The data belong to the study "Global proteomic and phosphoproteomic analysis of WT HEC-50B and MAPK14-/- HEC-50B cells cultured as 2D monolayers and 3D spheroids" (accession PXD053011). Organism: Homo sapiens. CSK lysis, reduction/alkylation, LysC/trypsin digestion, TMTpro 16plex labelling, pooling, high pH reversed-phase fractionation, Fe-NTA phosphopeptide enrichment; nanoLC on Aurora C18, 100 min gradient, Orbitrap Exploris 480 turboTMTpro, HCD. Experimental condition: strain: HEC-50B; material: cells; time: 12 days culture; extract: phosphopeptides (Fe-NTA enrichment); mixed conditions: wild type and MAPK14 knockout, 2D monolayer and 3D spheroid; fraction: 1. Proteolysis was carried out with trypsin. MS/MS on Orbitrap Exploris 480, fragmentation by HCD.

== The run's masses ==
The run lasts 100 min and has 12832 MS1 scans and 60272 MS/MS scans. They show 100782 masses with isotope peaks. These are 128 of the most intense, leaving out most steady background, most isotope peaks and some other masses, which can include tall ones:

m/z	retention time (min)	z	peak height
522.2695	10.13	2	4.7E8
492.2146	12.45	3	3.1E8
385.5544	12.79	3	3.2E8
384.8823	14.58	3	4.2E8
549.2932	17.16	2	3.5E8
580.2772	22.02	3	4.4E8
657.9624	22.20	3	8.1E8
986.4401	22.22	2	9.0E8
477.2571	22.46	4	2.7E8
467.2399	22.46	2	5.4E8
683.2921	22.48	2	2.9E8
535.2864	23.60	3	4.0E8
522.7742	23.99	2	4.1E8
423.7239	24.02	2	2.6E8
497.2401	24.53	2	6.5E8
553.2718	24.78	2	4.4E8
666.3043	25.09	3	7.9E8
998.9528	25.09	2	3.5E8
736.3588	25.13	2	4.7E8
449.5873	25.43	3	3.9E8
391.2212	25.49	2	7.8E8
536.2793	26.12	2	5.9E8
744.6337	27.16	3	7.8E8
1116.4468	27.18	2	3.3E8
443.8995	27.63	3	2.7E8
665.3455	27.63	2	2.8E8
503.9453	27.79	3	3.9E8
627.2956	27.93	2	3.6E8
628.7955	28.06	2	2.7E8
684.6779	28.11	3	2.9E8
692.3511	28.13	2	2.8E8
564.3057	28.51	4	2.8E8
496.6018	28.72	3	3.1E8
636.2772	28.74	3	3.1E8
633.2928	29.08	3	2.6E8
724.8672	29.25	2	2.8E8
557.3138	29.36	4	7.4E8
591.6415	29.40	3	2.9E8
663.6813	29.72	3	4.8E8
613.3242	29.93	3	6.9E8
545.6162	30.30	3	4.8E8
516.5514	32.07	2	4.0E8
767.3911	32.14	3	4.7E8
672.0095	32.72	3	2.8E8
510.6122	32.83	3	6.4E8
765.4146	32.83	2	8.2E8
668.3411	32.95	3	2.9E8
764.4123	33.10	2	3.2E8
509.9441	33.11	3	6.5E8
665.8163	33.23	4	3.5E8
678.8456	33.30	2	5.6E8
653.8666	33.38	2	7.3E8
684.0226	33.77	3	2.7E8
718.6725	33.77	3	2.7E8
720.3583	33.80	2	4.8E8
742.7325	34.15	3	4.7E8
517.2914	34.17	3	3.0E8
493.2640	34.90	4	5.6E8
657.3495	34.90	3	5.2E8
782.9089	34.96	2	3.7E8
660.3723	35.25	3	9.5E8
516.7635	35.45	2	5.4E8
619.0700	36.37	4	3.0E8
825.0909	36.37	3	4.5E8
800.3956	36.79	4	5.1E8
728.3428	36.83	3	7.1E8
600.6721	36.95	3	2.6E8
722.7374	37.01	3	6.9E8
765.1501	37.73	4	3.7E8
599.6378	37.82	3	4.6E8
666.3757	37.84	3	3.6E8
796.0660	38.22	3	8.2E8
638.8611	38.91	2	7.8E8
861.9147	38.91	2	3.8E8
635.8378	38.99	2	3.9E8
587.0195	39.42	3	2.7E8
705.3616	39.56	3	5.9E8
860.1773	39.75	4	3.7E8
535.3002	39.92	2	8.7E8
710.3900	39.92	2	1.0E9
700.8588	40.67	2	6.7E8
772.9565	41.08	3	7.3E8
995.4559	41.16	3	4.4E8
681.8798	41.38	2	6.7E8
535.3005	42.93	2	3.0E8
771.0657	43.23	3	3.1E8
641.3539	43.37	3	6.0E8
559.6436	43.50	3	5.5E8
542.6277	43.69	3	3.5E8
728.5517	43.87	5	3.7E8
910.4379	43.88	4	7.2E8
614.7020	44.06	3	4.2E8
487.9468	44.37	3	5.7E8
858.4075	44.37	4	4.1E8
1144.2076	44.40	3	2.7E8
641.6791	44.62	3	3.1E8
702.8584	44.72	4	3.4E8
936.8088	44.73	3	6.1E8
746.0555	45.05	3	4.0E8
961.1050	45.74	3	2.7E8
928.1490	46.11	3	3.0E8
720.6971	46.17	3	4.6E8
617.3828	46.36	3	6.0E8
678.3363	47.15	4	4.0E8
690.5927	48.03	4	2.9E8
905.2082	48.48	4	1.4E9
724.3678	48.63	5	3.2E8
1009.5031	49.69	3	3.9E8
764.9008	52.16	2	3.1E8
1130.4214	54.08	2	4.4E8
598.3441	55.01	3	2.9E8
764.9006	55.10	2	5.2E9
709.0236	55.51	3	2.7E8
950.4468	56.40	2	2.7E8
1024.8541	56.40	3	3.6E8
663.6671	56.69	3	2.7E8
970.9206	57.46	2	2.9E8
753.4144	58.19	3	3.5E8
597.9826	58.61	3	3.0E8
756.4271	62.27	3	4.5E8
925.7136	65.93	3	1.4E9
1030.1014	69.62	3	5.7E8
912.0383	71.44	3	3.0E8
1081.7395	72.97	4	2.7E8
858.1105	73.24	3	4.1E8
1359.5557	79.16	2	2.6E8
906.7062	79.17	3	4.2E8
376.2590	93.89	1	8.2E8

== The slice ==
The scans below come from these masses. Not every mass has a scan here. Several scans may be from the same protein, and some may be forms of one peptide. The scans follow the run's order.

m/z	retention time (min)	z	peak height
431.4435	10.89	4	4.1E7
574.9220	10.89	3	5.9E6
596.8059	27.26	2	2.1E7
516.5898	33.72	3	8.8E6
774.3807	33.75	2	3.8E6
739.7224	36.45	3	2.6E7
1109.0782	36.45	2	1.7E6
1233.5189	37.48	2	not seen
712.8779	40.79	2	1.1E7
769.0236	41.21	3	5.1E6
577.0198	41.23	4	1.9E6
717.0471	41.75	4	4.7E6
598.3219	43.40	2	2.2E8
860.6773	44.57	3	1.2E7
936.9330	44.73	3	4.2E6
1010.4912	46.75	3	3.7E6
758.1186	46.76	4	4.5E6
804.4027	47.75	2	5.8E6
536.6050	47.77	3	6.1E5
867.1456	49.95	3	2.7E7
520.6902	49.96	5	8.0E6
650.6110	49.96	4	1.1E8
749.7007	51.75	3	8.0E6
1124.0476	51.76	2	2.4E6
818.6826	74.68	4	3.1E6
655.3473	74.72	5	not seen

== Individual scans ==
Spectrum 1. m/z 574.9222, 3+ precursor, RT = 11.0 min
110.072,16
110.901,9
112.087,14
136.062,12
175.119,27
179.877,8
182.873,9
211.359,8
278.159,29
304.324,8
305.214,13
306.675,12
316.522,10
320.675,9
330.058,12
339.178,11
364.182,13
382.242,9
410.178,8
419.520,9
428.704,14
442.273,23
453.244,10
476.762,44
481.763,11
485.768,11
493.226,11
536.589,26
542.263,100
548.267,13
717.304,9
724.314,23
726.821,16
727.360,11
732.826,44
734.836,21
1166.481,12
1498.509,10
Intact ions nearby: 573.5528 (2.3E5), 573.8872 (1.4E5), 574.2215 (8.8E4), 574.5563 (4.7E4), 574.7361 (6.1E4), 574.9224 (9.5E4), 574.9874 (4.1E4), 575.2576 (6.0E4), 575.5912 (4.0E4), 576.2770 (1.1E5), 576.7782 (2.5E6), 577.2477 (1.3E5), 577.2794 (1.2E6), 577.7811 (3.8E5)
Ranking:
  [TMTpro]-HES[Phospho]EEGDSHRR	99%
What each peak is: [(110.07, "imm(H)"), (112.09, "imm(R-NH3)"), (175.12, "y_1"), (278.16, "y_4^2"), (305.21, "cleaved tag"), (320.68, "b_3-H3PO4^2"), (364.18, "y_6^2"), (428.70, "y_7^2"), (442.27, "b_1"), (493.23, "y_8^2"), (542.26, "precursor-H3PO4^3"), (727.36, "y_6")]

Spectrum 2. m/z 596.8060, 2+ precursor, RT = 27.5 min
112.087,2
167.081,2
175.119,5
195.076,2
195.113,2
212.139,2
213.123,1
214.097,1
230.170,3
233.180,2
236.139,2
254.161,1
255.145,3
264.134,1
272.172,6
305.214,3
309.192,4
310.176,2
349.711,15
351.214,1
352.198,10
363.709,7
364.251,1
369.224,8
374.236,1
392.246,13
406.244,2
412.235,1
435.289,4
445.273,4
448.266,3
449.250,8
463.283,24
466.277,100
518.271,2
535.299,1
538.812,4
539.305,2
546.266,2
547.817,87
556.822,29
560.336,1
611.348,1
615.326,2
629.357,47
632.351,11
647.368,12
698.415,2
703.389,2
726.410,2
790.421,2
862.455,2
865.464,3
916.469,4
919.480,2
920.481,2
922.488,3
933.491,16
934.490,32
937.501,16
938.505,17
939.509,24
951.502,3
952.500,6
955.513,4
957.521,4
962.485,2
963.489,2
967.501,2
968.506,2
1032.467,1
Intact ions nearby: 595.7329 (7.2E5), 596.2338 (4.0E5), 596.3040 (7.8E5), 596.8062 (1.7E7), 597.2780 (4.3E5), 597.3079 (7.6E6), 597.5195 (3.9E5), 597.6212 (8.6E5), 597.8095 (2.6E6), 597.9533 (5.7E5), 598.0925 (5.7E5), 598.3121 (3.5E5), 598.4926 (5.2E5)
Ranking:
  [TMTpro]-SAPS[Phospho]PPPR	99%
What each peak is: [(112.09, "imm(R-NH3)"), (175.12, "y_1"), (195.11, "int(PP)"), (254.16, "y_2-H2O"), (255.15, "y_2-NH3"), (272.17, "y_2"), (305.21, "cleaved tag"), (351.21, "y_3-H2O"), (352.20, "y_3-NH3"), (364.25, "a_1"), (369.22, "y_3"), (392.25, "b_1"), (435.29, "a_2"), (445.27, "b_2-H2O"), (448.27, "y_4-H2O"), (449.25, "y_4-NH3"), (463.28, "b_2"), (466.28, "y_4"), (535.30, "y_5-H3PO4"), (547.82, "precursor-H3PO4^2"), (560.34, "b_3"), (629.36, "b_4-H3PO4"), (632.35, "y_6-H3PO4"), (703.39, "y_7-H3PO4"), (726.41, "b_5-H3PO4")]

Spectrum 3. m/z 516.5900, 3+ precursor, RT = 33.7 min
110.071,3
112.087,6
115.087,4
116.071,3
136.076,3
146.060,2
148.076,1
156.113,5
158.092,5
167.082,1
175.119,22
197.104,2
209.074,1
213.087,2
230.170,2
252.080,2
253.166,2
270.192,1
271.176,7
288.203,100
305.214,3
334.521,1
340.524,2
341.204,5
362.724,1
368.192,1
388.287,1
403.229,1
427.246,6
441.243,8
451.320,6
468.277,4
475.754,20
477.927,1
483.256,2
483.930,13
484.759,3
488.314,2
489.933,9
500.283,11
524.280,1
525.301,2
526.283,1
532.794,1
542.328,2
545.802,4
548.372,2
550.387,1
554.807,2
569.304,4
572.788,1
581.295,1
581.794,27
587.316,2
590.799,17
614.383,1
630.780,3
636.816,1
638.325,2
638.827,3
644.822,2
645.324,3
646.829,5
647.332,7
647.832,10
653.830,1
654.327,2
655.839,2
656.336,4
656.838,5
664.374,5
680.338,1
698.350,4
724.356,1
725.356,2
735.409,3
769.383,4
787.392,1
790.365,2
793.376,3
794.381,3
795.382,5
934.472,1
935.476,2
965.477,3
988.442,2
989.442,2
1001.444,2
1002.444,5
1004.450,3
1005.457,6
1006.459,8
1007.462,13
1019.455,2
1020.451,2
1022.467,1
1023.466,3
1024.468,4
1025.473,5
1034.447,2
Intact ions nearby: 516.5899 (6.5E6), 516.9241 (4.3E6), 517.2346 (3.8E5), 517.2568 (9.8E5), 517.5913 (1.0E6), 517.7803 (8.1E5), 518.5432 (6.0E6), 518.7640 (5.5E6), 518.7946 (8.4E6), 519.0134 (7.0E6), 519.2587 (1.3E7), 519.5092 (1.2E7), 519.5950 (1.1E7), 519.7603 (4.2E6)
Ranking:
  [TMTpro]-YGRAES[Phospho]PDLR	99%
What each peak is: [(112.09, "imm(R-NH3)"), (136.08, "imm(Y)"), (158.09, "y_1-NH3"), (175.12, "y_1"), (213.09, "int(PD)"), (270.19, "y_2-H2O"), (271.18, "y_2-NH3"), (288.20, "y_2"), (305.21, "cleaved tag"), (341.20, "b_3^2"), (403.23, "y_3"), (441.24, "b_5^2"), (468.28, "b_1"), (475.75, "b_6-H3PO4^2"), (483.26, "y_4-NH3"), (483.93, "precursor-H3PO4^3"), (500.28, "y_4"), (524.28, "b_7-H3PO4^2"), (525.30, "b_2"), (569.30, "y_5-H3PO4"), (581.79, "b_8-H3PO4^2"), (630.78, "b_8^2"), (664.37, "b_3-NH3"), (698.35, "y_6-H3PO4"), (735.41, "b_4-NH3"), (769.38, "y_7-H3PO4"), (1005.46, "y_8-H2O"), (1006.46, "y_8-H2O iso1"), (1023.47, "y_8"), (1024.47, "y_8 iso1")]

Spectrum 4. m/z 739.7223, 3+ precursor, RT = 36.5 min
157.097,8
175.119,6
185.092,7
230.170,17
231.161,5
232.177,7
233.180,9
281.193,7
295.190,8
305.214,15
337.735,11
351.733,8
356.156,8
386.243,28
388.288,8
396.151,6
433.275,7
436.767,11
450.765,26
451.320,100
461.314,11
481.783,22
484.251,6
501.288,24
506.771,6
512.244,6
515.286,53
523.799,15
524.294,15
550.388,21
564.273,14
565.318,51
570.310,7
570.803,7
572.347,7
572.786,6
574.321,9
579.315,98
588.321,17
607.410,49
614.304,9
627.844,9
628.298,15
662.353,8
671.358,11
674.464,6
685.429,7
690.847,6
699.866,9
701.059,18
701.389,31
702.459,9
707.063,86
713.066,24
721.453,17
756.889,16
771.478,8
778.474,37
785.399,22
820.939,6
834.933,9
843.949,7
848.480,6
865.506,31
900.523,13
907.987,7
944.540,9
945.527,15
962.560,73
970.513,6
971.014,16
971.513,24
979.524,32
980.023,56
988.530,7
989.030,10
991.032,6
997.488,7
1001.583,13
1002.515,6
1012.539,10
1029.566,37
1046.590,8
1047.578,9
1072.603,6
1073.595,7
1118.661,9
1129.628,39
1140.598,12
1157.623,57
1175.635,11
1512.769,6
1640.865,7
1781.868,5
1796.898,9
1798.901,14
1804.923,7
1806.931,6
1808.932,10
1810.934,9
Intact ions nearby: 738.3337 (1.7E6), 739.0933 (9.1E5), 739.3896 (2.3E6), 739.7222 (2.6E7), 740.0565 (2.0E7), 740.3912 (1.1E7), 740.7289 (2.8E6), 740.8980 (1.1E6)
Ranking:
  [TMTpro]-RQLS[Phospho]EEQPSGNGVK[TMTpro]	99%
What each peak is: [(157.10, "int(GV)"), (185.09, "int(PS)"), (231.16, "b_1^2"), (295.19, "b_2^2"), (305.21, "cleaved tag"), (351.73, "b_3^2"), (356.16, "int(PSGN)"), (386.24, "b_4-H3PO4^2"), (450.77, "b_5-H3PO4^2"), (451.32, "y_1"), (461.31, "b_1"), (481.78, "y_7^2"), (512.24, "int(PSGNGV)"), (515.29, "b_6-H3PO4^2"), (550.39, "y_2"), (564.27, "b_6^2"), (572.35, "b_2-NH3"), (579.32, "b_7-H3PO4^2"), (607.41, "y_3"), (627.84, "b_8-H3PO4^2"), (628.30, "b_7^2"), (671.36, "b_9-H3PO4^2"), (674.46, "a_3"), (685.43, "b_3-NH3"), (699.87, "b_10-H3PO4^2"), (702.46, "b_3"), (707.06, "precursor-H3PO4^3"), (721.45, "y_4"), (756.89, "b_11-H3PO4^2"), (771.48, "b_4-H3PO4"), (778.47, "y_5"), (785.40, "b_12-H3PO4^2"), (834.93, "b_13-H3PO4^2"), (848.48, "y_6-NH3"), (865.51, "y_6"), (900.52, "b_5-H3PO4"), (944.54, "y_7-H2O"), (945.53, "y_7-NH3"), (962.56, "y_7"), (1029.57, "b_6-H3PO4"), (1072.60, "y_8-H2O"), (1073.60, "y_8-NH3"), (1157.62, "b_7-H3PO4"), (1512.77, "b_11-H3PO4")]

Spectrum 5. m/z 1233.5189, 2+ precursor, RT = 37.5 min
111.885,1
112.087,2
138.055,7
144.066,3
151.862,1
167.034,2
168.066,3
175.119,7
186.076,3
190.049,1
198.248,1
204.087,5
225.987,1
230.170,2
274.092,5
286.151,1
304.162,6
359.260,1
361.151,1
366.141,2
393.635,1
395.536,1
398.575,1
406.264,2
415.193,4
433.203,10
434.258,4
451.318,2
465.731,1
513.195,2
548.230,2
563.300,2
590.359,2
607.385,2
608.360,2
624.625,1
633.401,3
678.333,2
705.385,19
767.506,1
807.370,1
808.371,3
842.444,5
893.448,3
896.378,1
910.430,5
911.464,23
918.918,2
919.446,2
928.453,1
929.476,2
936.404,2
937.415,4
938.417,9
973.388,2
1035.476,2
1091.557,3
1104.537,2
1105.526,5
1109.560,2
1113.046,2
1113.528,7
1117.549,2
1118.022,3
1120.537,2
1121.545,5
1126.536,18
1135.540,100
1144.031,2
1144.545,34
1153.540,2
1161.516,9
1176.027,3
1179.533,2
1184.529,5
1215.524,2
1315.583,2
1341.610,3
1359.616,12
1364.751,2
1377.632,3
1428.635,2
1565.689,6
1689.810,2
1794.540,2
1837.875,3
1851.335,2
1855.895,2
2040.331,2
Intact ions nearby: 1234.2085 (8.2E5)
Ranking:
  [TMTpro]-ERDHS[Phospho]PT[Phospho]PSVFNSDEER	55%
  [TMTpro]-ERDHS[Phospho]PTPS[Phospho]VFNSDEER	30%
  [TMTpro]-ERDHSPT[Phospho]PS[Phospho]VFNSDEER	10%
These differ only in where the modification sits.
What each peak is (best match): [(112.09, "imm(R-NH3)"), (175.12, "y_1"), (286.15, "y_2-H2O"), (304.16, "y_2"), (406.26, "a_1"), (415.19, "y_3-H2O"), (433.20, "y_3"), (434.26, "b_1"), (548.23, "y_4"), (590.36, "b_2"), (705.39, "b_3"), (842.44, "b_4"), (896.38, "y_7"), (911.46, "b_5-H3PO4"), (1161.52, "y_10-H2O"), (1179.53, "y_10"), (1184.53, "precursor-H3PO4^2"), (1359.62, "y_12-H3PO4")]

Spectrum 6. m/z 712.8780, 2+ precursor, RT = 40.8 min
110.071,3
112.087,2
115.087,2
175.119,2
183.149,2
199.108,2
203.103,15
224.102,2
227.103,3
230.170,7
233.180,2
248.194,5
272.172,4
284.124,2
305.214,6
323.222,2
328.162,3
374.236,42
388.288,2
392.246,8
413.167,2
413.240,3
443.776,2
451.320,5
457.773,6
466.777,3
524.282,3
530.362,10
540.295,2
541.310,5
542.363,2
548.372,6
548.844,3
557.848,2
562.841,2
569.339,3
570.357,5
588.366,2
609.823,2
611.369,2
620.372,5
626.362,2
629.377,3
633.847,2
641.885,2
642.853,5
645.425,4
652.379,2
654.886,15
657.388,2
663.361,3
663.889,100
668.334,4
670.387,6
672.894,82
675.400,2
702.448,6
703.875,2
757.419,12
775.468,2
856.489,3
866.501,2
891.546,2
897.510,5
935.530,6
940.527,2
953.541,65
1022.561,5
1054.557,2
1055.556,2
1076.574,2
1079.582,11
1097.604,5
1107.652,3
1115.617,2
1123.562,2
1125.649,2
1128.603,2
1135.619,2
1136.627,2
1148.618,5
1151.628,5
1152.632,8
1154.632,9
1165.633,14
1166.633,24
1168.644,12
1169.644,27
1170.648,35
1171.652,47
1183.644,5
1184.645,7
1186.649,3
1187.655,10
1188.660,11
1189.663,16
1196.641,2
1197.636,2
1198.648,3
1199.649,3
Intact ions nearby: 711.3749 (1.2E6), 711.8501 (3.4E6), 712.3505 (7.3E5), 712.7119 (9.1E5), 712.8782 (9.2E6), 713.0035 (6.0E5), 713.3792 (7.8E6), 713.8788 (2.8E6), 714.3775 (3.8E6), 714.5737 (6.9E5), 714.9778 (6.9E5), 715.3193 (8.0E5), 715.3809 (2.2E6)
Ranking:
  [TMTpro]-S[Phospho]PVSTRPLPS	99%
What each peak is: [(112.09, "imm(R-NH3)"), (203.10, "y_2"), (305.21, "cleaved tag"), (413.24, "y_4"), (457.77, "b_6-H3PO4^2"), (541.31, "int(PVSTR)"), (562.84, "b_8-H3PO4^2"), (569.34, "y_5"), (570.36, "b_3-H3PO4"), (611.37, "b_9-H3PO4^2"), (652.38, "y_6-H2O"), (657.39, "b_4-H3PO4"), (663.89, "precursor-H3PO4^2"), (668.33, "b_3"), (670.39, "y_6"), (703.88, "precursor-H2O^2"), (757.42, "y_7"), (856.49, "y_8"), (935.53, "y_9-H2O"), (953.54, "y_9")]

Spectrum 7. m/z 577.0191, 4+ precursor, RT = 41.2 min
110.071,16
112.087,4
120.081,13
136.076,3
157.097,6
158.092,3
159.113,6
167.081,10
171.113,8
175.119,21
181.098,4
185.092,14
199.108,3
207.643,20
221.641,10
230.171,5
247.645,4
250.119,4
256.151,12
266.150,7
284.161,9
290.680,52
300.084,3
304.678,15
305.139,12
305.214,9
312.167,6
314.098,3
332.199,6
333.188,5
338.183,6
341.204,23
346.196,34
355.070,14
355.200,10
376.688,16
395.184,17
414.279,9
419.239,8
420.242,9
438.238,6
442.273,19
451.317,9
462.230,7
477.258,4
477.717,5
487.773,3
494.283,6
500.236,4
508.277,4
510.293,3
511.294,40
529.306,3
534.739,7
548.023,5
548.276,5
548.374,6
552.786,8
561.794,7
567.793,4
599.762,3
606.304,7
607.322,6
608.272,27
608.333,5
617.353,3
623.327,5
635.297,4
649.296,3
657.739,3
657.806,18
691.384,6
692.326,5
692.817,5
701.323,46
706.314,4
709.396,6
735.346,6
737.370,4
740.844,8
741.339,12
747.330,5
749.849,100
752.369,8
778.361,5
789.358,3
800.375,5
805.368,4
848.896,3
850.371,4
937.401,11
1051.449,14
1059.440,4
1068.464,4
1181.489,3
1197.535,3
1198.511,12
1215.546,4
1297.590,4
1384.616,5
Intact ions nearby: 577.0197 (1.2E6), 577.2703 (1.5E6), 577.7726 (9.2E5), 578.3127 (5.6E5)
Ranking:
  [TMTpro]-HS[Phospho]PTPSVFNSDEERYR	99%
What each peak is: [(110.07, "imm(H)"), (112.09, "imm(R-NH3)"), (120.08, "imm(F)"), (136.08, "imm(Y)"), (157.10, "int(PS-CO)"), (158.09, "y_1-NH3"), (167.08, "int(PS-H2O)"), (171.11, "int(PT-CO)"), (175.12, "y_1"), (181.10, "int(PT-H2O)"), (185.09, "int(PS)"), (199.11, "int(PT)"), (221.64, "b_1^2"), (247.65, "y_3^2"), (256.15, "b_2-H3PO4^2"), (266.15, "int(PSV-H2O)"), (284.16, "int(PSV)"), (304.68, "b_3-H3PO4^2"), (305.14, "b_2^2"), (305.21, "cleaved tag"), (312.17, "y_4^2"), (338.18, "y_2"), (355.20, "b_4-H3PO4^2"), (376.69, "y_5^2"), (395.18, "b_4-H2O^2"), (414.28, "a_1"), (442.27, "b_1"), (477.26, "y_3-NH3"), (477.72, "y_7^2"), (494.28, "y_3"), (500.24, "y_12^3"), (511.29, "b_2-H3PO4"), (534.74, "y_8^2"), (599.76, "y_9-NH3^2"), (606.30, "y_4-NH3"), (608.27, "y_9^2"), (623.33, "y_4"), (649.30, "y_10-NH3^2"), (657.81, "y_10^2"), (701.32, "y_11^2"), (709.40, "b_4-H3PO4"), (735.35, "y_5-NH3"), (740.84, "y_12-H2O^2"), (741.34, "y_12-NH3^2"), (749.85, "y_12^2"), (752.37, "y_5"), (789.36, "b_4-H2O"), (800.38, "y_13^2"), (848.90, "y_14^2"), (850.37, "y_6-NH3"), (937.40, "y_7-NH3"), (1051.45, "y_8-NH3"), (1068.46, "y_8"), (1197.54, "y_9-H2O"), (1198.51, "y_9-NH3"), (1215.55, "y_9"), (1297.59, "y_10-NH3"), (1384.62, "y_11-NH3")]

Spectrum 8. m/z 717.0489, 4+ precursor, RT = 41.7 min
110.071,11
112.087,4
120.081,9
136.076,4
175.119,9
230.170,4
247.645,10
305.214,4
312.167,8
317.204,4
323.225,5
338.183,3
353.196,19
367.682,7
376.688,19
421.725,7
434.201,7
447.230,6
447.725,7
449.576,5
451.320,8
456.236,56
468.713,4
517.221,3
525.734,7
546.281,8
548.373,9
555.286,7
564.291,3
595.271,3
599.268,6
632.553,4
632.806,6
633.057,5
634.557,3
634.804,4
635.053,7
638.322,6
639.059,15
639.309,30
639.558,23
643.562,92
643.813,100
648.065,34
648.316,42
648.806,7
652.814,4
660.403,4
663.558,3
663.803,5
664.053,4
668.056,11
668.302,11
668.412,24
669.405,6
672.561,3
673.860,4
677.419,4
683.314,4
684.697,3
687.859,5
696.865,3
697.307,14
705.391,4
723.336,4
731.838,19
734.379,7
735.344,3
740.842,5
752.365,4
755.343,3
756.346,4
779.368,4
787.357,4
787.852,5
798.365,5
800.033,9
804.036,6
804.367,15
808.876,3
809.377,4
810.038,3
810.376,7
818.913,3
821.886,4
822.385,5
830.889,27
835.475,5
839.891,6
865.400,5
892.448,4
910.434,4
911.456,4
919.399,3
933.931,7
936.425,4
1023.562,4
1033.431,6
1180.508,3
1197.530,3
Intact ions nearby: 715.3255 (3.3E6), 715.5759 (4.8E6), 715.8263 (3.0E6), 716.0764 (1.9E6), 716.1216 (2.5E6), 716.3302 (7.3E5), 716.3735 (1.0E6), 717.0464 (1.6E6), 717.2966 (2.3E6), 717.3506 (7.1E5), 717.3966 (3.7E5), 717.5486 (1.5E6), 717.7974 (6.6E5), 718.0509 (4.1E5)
Against scan 7, the neutral mass is about 560.12 Da heavier. The peaks in common include that scan's y_1, y_2, y_3^2, y_4^2, y_5 and y_5^2.
Ranking:
  [TMTpro]-ERDHS[Phospho]PT[Phospho]PSVFNS[Phospho]DEERYR	80%
  [TMTpro]-ERDHS[Phospho]PTPS[Phospho]VFNS[Phospho]DEERYR	15%
These differ only in where the modification sits.
What each peak is (best match): [(110.07, "imm(H)"), (112.09, "imm(R-NH3)"), (120.08, "imm(F)"), (136.08, "imm(Y)"), (175.12, "y_1"), (247.65, "y_3^2"), (305.21, "cleaved tag"), (312.17, "y_4^2"), (338.18, "y_2"), (353.20, "b_3^2"), (367.68, "y_5-H2O^2"), (376.69, "y_5^2"), (421.73, "b_4^2"), (434.20, "y_6^2"), (456.24, "b_5-H3PO4^2"), (468.71, "y_7-H3PO4^2"), (525.73, "y_8-H3PO4^2"), (595.27, "b_7-H3PO4^2"), (599.27, "y_9-H3PO4^2"), (648.81, "y_10-H3PO4^2"), (705.39, "b_3"), (735.34, "y_5-NH3"), (740.84, "y_12-H3PO4^2"), (752.37, "y_5"), (810.38, "b_11-H3PO4^2"), (936.43, "y_7-H3PO4"), (1197.53, "y_9-H3PO4")]

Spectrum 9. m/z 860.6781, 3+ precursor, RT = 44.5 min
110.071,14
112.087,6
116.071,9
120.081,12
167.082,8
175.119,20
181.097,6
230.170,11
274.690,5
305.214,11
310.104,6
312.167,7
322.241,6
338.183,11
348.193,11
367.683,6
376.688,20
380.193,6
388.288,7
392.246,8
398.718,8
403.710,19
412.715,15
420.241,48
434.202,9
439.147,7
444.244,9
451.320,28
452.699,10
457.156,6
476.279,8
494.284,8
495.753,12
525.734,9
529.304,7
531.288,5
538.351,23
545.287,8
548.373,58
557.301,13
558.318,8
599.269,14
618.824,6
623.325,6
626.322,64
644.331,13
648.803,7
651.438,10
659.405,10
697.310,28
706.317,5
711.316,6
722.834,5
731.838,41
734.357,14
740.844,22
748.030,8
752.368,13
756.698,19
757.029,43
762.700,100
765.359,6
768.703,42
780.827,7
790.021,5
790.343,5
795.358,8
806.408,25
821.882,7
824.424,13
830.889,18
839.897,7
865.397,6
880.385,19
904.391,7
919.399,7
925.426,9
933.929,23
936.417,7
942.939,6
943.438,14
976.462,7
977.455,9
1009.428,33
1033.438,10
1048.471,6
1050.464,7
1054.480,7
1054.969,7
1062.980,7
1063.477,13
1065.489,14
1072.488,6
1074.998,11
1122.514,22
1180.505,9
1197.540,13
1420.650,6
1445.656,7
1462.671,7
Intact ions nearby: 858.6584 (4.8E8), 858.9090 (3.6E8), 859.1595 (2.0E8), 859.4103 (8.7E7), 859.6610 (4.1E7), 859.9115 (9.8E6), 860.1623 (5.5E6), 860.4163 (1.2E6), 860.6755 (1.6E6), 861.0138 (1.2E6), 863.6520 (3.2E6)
Relative to scan 7, this peptide measures about 274.97 Da heavier. Recurring here: scan 7's y_1, y_2, y_3, y_4, y_4^2, y_5 and y_5^2.
Ranking:
  [TMTpro]-DHSPT[Phospho]PS[Phospho]VFNS[Phospho]DEERYR	80%
  [TMTpro]-DHS[Phospho]PTPS[Phospho]VFNS[Phospho]DEERYR	10%
These differ only in where the modification sits.
What each peak is (best match): [(110.07, "imm(H)"), (112.09, "imm(R-NH3)"), (120.08, "imm(F)"), (175.12, "y_1"), (305.21, "cleaved tag"), (312.17, "y_4^2"), (338.18, "y_2"), (367.68, "y_5-H2O^2"), (376.69, "y_5^2"), (392.25, "a_1"), (412.72, "b_5-H3PO4^2"), (420.24, "b_1"), (434.20, "y_6^2"), (452.70, "b_5-H2O^2"), (494.28, "y_3"), (525.73, "y_8-H3PO4^2"), (529.30, "a_2"), (557.30, "b_2"), (599.27, "y_9-H3PO4^2"), (623.33, "y_4"), (626.32, "b_3-H2O"), (644.33, "b_3"), (648.80, "y_10-H3PO4^2"), (734.36, "y_5-H2O"), (752.37, "y_5"), (780.83, "y_12-H3PO4^2"), (824.42, "b_5-H3PO4"), (904.39, "b_5-H2O"), (936.42, "y_7-H3PO4"), (1050.46, "y_8-H3PO4"), (1197.54, "y_9-H3PO4")]

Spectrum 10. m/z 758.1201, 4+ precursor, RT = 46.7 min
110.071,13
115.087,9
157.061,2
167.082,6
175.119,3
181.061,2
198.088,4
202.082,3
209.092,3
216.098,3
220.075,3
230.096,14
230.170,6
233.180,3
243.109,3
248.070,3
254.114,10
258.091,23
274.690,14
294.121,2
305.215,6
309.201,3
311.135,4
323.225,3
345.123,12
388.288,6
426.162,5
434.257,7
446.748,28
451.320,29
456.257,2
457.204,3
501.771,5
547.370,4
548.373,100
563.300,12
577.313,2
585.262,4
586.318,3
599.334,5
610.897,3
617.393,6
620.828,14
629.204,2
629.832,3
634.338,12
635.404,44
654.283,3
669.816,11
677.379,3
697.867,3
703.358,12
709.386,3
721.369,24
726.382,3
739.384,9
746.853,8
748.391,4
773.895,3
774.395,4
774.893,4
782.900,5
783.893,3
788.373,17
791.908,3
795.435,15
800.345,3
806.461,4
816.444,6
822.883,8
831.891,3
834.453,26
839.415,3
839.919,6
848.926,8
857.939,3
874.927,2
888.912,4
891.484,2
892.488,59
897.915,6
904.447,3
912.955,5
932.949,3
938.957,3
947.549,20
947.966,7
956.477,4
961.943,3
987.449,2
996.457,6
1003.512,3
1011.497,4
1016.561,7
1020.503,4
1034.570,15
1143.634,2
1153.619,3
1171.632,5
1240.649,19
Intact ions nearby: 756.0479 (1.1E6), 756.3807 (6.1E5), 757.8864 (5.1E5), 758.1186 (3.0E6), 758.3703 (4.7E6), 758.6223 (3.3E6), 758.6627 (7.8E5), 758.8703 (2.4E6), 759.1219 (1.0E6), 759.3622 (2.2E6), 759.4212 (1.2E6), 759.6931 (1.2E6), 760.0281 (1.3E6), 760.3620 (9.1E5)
Ranking:
  [TMTpro]-EEASLLSHS[Phospho]PGTSNQSQPC[Carbamidomethyl]SPK[TMTpro]	99%
What each peak is: [(110.07, "imm(H)"), (198.09, "int(QS-H2O)"), (202.08, "int(SN)"), (216.10, "int(QS)"), (220.08, "int(C[Carbamidomethyl]S-CO)"), (230.10, "int(PC[Carbamidomethyl]-CO)"), (243.11, "int(NQ)"), (248.07, "int(C[Carbamidomethyl]S)"), (258.09, "int(PC[Carbamidomethyl])"), (274.69, "y_2^2"), (305.22, "cleaved tag"), (309.20, "y_3-H2O^2"), (345.12, "int(PC[Carbamidomethyl]S)"), (434.26, "b_1"), (446.75, "y_5^2"), (451.32, "y_1"), (457.20, "int(PGTSN)"), (501.77, "y_6-H2O^2"), (548.37, "y_2"), (563.30, "b_2"), (577.31, "b_8-H2O^2"), (585.26, "int(PGTSNQ)"), (586.32, "b_8^2"), (617.39, "y_3-H2O"), (620.83, "b_9-H3PO4^2"), (634.34, "b_3"), (635.40, "y_3"), (669.82, "b_9^2"), (697.87, "b_11-H3PO4^2"), (703.36, "b_4-H2O"), (721.37, "b_4"), (746.85, "b_11^2"), (748.39, "b_12-H3PO4^2"), (788.37, "b_12-H2O^2"), (791.91, "b_13-H3PO4^2"), (795.44, "y_4"), (806.46, "a_5"), (816.44, "b_5-H2O"), (831.89, "b_13-H2O^2"), (834.45, "b_5"), (848.93, "b_14-H3PO4^2"), (888.91, "b_14-H2O^2"), (892.49, "y_5"), (897.92, "b_14^2"), (912.96, "b_15-H3PO4^2"), (956.48, "b_16-H3PO4^2"), (961.94, "b_15^2"), (996.46, "b_16-H2O^2"), (1003.51, "y_6-NH3"), (1016.56, "b_7-H2O"), (1020.50, "b_17-H3PO4^2"), (1034.57, "b_7"), (1143.63, "a_8"), (1153.62, "b_8-H2O"), (1171.63, "b_8"), (1240.65, "b_9-H3PO4")]

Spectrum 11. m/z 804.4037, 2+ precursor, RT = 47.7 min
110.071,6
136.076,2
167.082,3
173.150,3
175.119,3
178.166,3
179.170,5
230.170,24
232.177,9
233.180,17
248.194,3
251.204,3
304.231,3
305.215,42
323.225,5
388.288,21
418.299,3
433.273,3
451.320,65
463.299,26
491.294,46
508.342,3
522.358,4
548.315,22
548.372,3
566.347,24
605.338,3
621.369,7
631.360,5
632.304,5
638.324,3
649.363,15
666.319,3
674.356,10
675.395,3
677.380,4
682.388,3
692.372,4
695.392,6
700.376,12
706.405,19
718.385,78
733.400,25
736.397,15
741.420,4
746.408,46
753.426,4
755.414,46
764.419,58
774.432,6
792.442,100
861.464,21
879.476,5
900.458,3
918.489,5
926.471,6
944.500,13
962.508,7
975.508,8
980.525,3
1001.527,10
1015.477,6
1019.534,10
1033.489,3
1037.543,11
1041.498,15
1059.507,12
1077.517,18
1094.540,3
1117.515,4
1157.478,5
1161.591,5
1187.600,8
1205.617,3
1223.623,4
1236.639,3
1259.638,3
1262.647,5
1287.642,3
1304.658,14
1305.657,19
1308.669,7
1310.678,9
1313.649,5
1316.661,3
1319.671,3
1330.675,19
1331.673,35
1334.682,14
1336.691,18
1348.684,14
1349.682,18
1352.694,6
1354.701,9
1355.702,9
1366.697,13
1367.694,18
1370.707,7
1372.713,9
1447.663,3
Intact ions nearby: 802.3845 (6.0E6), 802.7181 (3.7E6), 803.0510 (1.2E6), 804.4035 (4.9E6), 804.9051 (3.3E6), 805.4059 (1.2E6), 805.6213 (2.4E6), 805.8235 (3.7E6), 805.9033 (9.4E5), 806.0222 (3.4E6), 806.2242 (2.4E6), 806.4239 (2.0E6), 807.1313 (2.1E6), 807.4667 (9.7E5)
Ranking:
  [TMTpro]-WGTS[Phospho]PEDK[TMTpro]	98%
What each peak is: [(305.22, "cleaved tag"), (451.32, "y_1"), (463.30, "a_1"), (491.29, "b_1"), (548.32, "b_2"), (566.35, "y_2"), (621.37, "a_3"), (649.36, "b_3"), (677.38, "y_3-H2O"), (695.39, "y_3"), (718.39, "b_4-H3PO4"), (755.41, "precursor-H3PO4^2"), (774.43, "y_4-H2O"), (792.44, "y_4"), (861.46, "y_5-H3PO4"), (962.51, "y_6-H3PO4"), (1019.53, "y_7-H3PO4"), (1059.51, "b_7-H3PO4"), (1117.52, "y_7"), (1157.48, "b_7")]

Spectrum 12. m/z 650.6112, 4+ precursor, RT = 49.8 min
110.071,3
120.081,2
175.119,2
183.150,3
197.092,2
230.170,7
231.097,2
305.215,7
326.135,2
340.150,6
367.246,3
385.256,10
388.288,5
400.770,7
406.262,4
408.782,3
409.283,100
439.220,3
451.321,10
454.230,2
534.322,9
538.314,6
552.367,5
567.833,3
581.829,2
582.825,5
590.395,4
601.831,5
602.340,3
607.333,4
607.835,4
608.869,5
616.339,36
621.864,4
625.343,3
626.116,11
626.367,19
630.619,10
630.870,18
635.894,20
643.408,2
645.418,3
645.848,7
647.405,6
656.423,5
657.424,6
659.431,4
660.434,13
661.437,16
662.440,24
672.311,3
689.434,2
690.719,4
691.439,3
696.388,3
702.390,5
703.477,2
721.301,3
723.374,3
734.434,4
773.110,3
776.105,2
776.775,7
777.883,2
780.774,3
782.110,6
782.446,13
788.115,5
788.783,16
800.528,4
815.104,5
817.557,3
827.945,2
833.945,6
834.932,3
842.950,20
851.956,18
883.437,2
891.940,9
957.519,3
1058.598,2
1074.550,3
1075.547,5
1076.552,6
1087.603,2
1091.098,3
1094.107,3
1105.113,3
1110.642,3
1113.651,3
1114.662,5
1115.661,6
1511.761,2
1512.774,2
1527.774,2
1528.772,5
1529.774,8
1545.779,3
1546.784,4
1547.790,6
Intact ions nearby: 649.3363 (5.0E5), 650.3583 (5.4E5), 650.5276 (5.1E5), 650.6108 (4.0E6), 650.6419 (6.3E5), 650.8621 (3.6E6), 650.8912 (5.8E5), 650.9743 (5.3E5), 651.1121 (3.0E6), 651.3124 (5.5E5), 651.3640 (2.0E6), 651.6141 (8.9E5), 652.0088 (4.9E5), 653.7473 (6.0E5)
Ranking:
  [TMTpro]-TQLSQGRSS[Phospho]PQLDPLRK[TMTpro]	98%
What each peak is: [(305.22, "cleaved tag"), (367.25, "int(PLR)"), (400.77, "y_4-NH3^2"), (406.26, "b_1"), (409.28, "y_4^2"), (451.32, "y_1"), (454.23, "int(PQLD)"), (534.32, "b_2"), (538.31, "b_7^2"), (581.83, "b_8^2"), (590.40, "y_2-NH3"), (616.34, "b_9-H3PO4^2"), (626.12, "precursor-H3PO4^4"), (626.37, "precursor-H3PO4^4 iso1"), (635.89, "y_8^2"), (647.41, "b_3"), (703.48, "y_3-NH3"), (734.43, "b_4"), (777.88, "b_11^2"), (800.53, "y_4-NH3"), (817.56, "y_4"), (842.95, "b_13-H3PO4^2"), (891.94, "b_13^2"), (1058.60, "b_7-NH3")]

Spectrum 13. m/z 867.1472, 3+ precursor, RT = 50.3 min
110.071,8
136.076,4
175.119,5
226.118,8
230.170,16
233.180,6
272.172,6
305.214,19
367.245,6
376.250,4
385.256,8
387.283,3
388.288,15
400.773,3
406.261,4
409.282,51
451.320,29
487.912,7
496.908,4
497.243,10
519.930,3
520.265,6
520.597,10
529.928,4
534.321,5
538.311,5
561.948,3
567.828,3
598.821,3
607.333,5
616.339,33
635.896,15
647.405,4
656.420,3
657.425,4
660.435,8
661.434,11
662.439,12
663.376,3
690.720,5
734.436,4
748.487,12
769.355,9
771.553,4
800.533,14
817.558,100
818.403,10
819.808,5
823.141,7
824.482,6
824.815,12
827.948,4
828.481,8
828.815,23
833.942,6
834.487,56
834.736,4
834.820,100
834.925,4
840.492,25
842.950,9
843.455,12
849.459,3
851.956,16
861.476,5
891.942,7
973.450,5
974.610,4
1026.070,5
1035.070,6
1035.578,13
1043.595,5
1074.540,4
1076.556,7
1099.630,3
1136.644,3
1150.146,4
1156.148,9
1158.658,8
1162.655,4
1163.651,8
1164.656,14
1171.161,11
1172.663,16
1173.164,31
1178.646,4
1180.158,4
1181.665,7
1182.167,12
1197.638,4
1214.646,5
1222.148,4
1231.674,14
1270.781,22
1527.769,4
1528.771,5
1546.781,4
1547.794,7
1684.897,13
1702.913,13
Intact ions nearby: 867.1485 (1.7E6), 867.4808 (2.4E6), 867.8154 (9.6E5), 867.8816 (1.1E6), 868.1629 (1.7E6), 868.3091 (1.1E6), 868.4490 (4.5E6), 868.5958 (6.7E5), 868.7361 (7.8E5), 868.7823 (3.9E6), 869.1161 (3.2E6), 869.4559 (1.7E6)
Same neutral mass as scan 12, in a different charge state and at about the same time. Shared peaks include scan 12's b_3, b_4, b_7^2, b_13^2, y_1, y_4, y_4^2 and y_8^2.
Ranking:
  [TMTpro]-TQLSQGRSS[Phospho]PQLDPLRK[TMTpro]	98%
What each peak is: [(305.21, "cleaved tag"), (367.25, "int(PLR)"), (400.77, "y_4-NH3^2"), (406.26, "b_1"), (409.28, "y_4^2"), (451.32, "y_1"), (534.32, "b_2"), (538.31, "b_7^2"), (616.34, "b_9-H3PO4^2"), (635.90, "y_8^2"), (647.41, "b_3"), (734.44, "b_4"), (800.53, "y_4-NH3"), (817.56, "y_4"), (834.49, "precursor-H3PO4^3"), (834.82, "precursor-H3PO4^3 iso1"), (842.95, "b_13-H3PO4^2"), (843.46, "b_13-H3PO4^2 iso1"), (861.48, "precursor-NH3^3"), (891.94, "b_13^2"), (1026.07, "b_16-H3PO4^2"), (1162.66, "b_8"), (1231.67, "b_9-H3PO4"), (1270.78, "y_8"), (1684.90, "b_13-H3PO4")]

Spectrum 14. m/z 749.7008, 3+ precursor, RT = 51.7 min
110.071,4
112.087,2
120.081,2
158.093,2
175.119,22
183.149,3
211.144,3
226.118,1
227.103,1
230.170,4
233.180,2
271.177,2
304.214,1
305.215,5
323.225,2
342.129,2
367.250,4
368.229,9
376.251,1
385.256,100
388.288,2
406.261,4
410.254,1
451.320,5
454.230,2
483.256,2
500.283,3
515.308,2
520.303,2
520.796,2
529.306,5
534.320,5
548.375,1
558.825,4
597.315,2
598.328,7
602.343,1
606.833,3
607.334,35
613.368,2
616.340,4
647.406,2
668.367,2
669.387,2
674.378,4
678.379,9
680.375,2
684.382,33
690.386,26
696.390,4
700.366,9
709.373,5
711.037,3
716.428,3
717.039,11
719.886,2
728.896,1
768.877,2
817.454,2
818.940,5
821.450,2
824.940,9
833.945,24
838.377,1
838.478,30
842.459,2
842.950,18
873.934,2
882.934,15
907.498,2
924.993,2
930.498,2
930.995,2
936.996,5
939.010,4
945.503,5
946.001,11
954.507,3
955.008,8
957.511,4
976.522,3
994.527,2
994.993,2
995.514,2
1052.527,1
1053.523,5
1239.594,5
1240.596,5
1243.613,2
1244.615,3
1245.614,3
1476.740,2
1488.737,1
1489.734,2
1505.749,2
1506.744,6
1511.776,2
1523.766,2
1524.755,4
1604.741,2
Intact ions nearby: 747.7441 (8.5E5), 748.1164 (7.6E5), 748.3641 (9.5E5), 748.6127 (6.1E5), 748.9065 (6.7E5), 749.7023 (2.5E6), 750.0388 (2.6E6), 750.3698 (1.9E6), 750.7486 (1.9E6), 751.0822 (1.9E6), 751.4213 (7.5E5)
Against scan 12, the neutral mass is about 352.34 Da lighter. Shared peaks include scan 12's b_1, b_2 and b_3.
Ranking:
  [TMTpro]-TQLS[Phospho]QGRSS[Phospho]PQLDPLR	90%
  [TMTpro]-TQLS[Phospho]QGRS[Phospho]SPQLDPLR	10%
These differ only in where the modification sits.
What each peak is (best match): [(112.09, "imm(R-NH3)"), (158.09, "y_1-NH3"), (175.12, "y_1"), (271.18, "y_2-NH3"), (305.22, "cleaved tag"), (368.23, "y_3-NH3"), (385.26, "y_3"), (406.26, "b_1"), (454.23, "int(PQLD)"), (483.26, "y_4-NH3"), (500.28, "y_4"), (529.31, "b_7-H3PO4^2"), (534.32, "b_2"), (613.37, "y_5"), (647.41, "b_3"), (668.37, "y_12-H3PO4^2"), (716.43, "b_4-H3PO4"), (717.04, "precursor-H3PO4^3"), (768.88, "b_11-H3PO4^2"), (821.45, "y_7-NH3"), (838.48, "y_7"), (882.93, "b_13-H3PO4^2"), (907.50, "y_8-H3PO4"), (994.53, "y_9-H3PO4")]

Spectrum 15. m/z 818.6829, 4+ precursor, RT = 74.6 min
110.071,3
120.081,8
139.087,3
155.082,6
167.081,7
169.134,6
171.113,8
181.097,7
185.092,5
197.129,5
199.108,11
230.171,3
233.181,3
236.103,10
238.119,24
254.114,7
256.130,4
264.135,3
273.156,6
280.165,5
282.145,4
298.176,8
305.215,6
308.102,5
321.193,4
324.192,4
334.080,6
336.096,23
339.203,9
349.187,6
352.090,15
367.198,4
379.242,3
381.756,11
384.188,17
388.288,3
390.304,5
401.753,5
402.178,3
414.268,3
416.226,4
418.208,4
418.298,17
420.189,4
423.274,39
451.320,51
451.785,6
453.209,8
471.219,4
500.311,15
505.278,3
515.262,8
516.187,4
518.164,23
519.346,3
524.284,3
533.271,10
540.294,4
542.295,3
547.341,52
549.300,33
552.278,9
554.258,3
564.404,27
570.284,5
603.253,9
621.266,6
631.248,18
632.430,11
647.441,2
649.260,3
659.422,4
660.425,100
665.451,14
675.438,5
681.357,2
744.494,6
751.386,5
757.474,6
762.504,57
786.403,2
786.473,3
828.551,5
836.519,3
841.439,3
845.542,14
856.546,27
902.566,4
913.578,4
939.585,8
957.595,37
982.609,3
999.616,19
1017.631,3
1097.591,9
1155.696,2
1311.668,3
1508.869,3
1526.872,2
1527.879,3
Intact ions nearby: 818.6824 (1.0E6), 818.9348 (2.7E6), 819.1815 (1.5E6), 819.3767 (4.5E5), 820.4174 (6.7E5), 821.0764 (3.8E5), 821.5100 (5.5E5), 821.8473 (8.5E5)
Ranking:
  [TMTpro]-IEIPVTPTGQSVPSS[Phospho]PSIPGT[Phospho]PTLK[TMTpro]	65%
  [TMTpro]-IEIPVTPTGQSVPS[Phospho]SPSIPGT[Phospho]PTLK[TMTpro]	15%
  [TMTpro]-IEIPVTPTGQSVPSSPS[Phospho]IPGT[Phospho]PTLK[TMTpro]	15%
These differ only in where the modification sits.
What each peak is (best match): [(155.08, "int(PG)"), (167.08, "int(PS-H2O)"), (169.13, "int(PV-CO)"), (171.11, "int(TP-CO)"), (181.10, "int(TP-H2O)"), (185.09, "int(PS)"), (197.13, "int(PV)"), (199.11, "int(TP)"), (238.12, "int(PTG-H2O)"), (256.13, "int(PTG)"), (280.17, "int(PVT-H2O)"), (298.18, "int(PVT)"), (305.22, "cleaved tag"), (334.08, "int(PSS[Phospho]-H2O)"), (336.10, "int(PGT[Phospho])"), (352.09, "int(PSS[Phospho])"), (381.76, "y_4^2"), (384.19, "int(PTGQ)"), (390.30, "a_1"), (418.30, "b_1"), (423.27, "y_5-H3PO4^2"), (451.32, "y_1"), (451.79, "y_6-H3PO4^2"), (471.22, "int(PTGQS)"), (500.31, "y_7-H3PO4^2"), (519.35, "a_2"), (540.29, "y_7-H2O^2"), (547.34, "b_2"), (549.30, "y_7^2"), (564.40, "y_2"), (570.28, "int(PTGQSV)"), (632.43, "a_3"), (647.44, "y_3-H2O"), (649.26, "int(PSS[Phospho]PSI)"), (660.43, "b_3"), (665.45, "y_3"), (744.49, "y_4-H2O"), (757.47, "b_4"), (762.50, "y_4"), (828.55, "a_5"), (845.54, "y_5-H3PO4"), (856.55, "b_5"), (902.57, "y_6-H3PO4"), (939.59, "b_6-H2O"), (957.60, "b_6"), (999.62, "y_7-H3PO4"), (1097.59, "y_7"), (1155.70, "b_8"), (1508.87, "b_12-H2O"), (1526.87, "b_12"), (1527.88, "b_12 iso1")]

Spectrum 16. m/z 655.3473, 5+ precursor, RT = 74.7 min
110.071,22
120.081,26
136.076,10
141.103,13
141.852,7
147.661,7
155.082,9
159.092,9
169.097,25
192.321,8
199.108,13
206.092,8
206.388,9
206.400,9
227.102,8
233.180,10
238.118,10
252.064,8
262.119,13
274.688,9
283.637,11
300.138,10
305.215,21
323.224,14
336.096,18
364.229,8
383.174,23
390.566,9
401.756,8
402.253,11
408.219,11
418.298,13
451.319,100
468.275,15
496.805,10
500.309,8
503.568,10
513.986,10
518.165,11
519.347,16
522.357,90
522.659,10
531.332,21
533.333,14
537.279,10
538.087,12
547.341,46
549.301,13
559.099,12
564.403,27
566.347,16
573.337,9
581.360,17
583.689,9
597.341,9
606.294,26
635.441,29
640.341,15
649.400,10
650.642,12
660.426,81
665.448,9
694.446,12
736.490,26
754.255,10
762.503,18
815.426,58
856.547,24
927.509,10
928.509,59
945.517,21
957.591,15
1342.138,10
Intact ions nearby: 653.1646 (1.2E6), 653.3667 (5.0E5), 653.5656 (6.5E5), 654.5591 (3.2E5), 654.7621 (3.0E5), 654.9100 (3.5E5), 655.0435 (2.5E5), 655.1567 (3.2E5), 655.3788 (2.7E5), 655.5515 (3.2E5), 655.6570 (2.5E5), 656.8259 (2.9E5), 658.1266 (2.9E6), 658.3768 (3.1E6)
Ranking:
  [TMTpro]-IEIPVTPTGQSVPSS[Phospho]PSIPGT[Phospho]PTLK[TMTpro] picked at isotope +1	40%
  [TMTpro]-IEIPVTPTGQSVPSSPS[Phospho]IPGT[Phospho]PTLK[TMTpro] picked at isotope +1	15%
  [TMTpro]-IEIPVTPTGQS[Phospho]VPSSPSIPGT[Phospho]PTLK[TMTpro] picked at isotope +1	10%
  [TMTpro]-IEIPVTPTGQSVPS[Phospho]SPSIPGT[Phospho]PTLK[TMTpro] picked at isotope +1	10%
These differ only in where the modification sits.
What each peak is (best match): [(305.22, "cleaved tag"), (336.10, "int(PGT[Phospho])"), (418.30, "b_1"), (451.32, "y_1"), (500.31, "y_7-H3PO4^2"), (519.35, "a_2"), (547.34, "b_2"), (549.30, "y_7^2"), (564.40, "y_2"), (660.43, "b_3"), (665.45, "y_3"), (762.50, "y_4"), (856.55, "b_5"), (957.59, "b_6")]

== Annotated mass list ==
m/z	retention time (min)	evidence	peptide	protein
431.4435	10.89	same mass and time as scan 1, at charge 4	[TMTpro]-HES[Phospho]EEGDSHRR	FIP1L1
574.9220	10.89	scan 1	[TMTpro]-HES[Phospho]EEGDSHRR	FIP1L1
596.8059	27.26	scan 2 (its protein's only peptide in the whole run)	[TMTpro]-SAPS[Phospho]PPPR	LYSMD2 (rests on one peptide)
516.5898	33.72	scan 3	[TMTpro]-YGRAES[Phospho]PDLR	FIP1L1
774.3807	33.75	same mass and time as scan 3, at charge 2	[TMTpro]-YGRAES[Phospho]PDLR	FIP1L1
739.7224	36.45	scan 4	[TMTpro]-RQLS[Phospho]EEQPSGNGVK[TMTpro]	PCIF1
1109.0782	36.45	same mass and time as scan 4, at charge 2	[TMTpro]-RQLS[Phospho]EEQPSGNGVK[TMTpro]	PCIF1
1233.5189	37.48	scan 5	[TMTpro]-ERDHS[Phospho]PT[Phospho]PSVFNSDEER (site uncertain)	FIP1L1
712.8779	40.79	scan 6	[TMTpro]-S[Phospho]PVSTRPLPS	LSM14A
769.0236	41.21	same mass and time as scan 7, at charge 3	[TMTpro]-HS[Phospho]PTPSVFNSDEERYR	FIP1L1
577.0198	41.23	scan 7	[TMTpro]-HS[Phospho]PTPSVFNSDEERYR	FIP1L1
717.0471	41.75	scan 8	[TMTpro]-ERDHS[Phospho]PT[Phospho]PSVFNS[Phospho]DEERYR (site uncertain)	FIP1L1
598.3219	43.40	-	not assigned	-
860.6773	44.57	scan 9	[TMTpro]-DHSPT[Phospho]PS[Phospho]VFNS[Phospho]DEERYR (site uncertain)	FIP1L1
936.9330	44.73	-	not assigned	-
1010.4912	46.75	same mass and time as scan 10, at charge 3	[TMTpro]-EEASLLSHS[Phospho]PGTSNQSQPC[Carbamidomethyl]SPK[TMTpro]	PCIF1
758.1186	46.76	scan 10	[TMTpro]-EEASLLSHS[Phospho]PGTSNQSQPC[Carbamidomethyl]SPK[TMTpro]	PCIF1
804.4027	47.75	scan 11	[TMTpro]-WGTS[Phospho]PEDK[TMTpro]	PCIF1
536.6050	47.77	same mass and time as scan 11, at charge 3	[TMTpro]-WGTS[Phospho]PEDK[TMTpro]	PCIF1
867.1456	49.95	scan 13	[TMTpro]-TQLSQGRSS[Phospho]PQLDPLRK[TMTpro]	LSM14A
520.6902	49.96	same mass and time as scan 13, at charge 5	[TMTpro]-TQLSQGRSS[Phospho]PQLDPLRK[TMTpro]	LSM14A
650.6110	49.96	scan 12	[TMTpro]-TQLSQGRSS[Phospho]PQLDPLRK[TMTpro]	LSM14A
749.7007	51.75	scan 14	[TMTpro]-TQLS[Phospho]QGRSS[Phospho]PQLDPLR (site uncertain)	LSM14A
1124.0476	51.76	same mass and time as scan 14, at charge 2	[TMTpro]-TQLS[Phospho]QGRSS[Phospho]PQLDPLR (site uncertain)	LSM14A
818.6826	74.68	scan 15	[TMTpro]-IEIPVTPTGQSVPSS[Phospho]PSIPGT[Phospho]PTLK[TMTpro] (site uncertain)	PCIF1
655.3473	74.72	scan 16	[TMTpro]-IEIPVTPTGQSVPSS[Phospho]PSIPGT[Phospho]PTLK[TMTpro] picked at isotope +1 (only a guess)	PCIF1, if the peptide is right

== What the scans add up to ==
- Scans 1, 3, 5, 7, 8 and 9: 6 peptides of Pre-mRNA 3'-end-processing factor FIP1 (FIP1L1, Q6UN15). These scans cover residues 299-308, 488-506 and 552-562 of its 594 residues.
- Scans 4, 10, 11 and 15: 4 peptides of mRNA (2'-O-methyladenosine-N(6)-)-methyltransferase (PCIF1, Q9H4Z3). These scans cover residues 11-32, 113-126, 130-154 and 156-163 of its 704 residues. Scan 16 may belong here too.
- Scans 6, 12, 13 and 14: 3 peptides of Protein LSM14 homolog A (LSM14A, Q8ND56). These scans cover residues 175-191 and 216-225 of its 463 residues.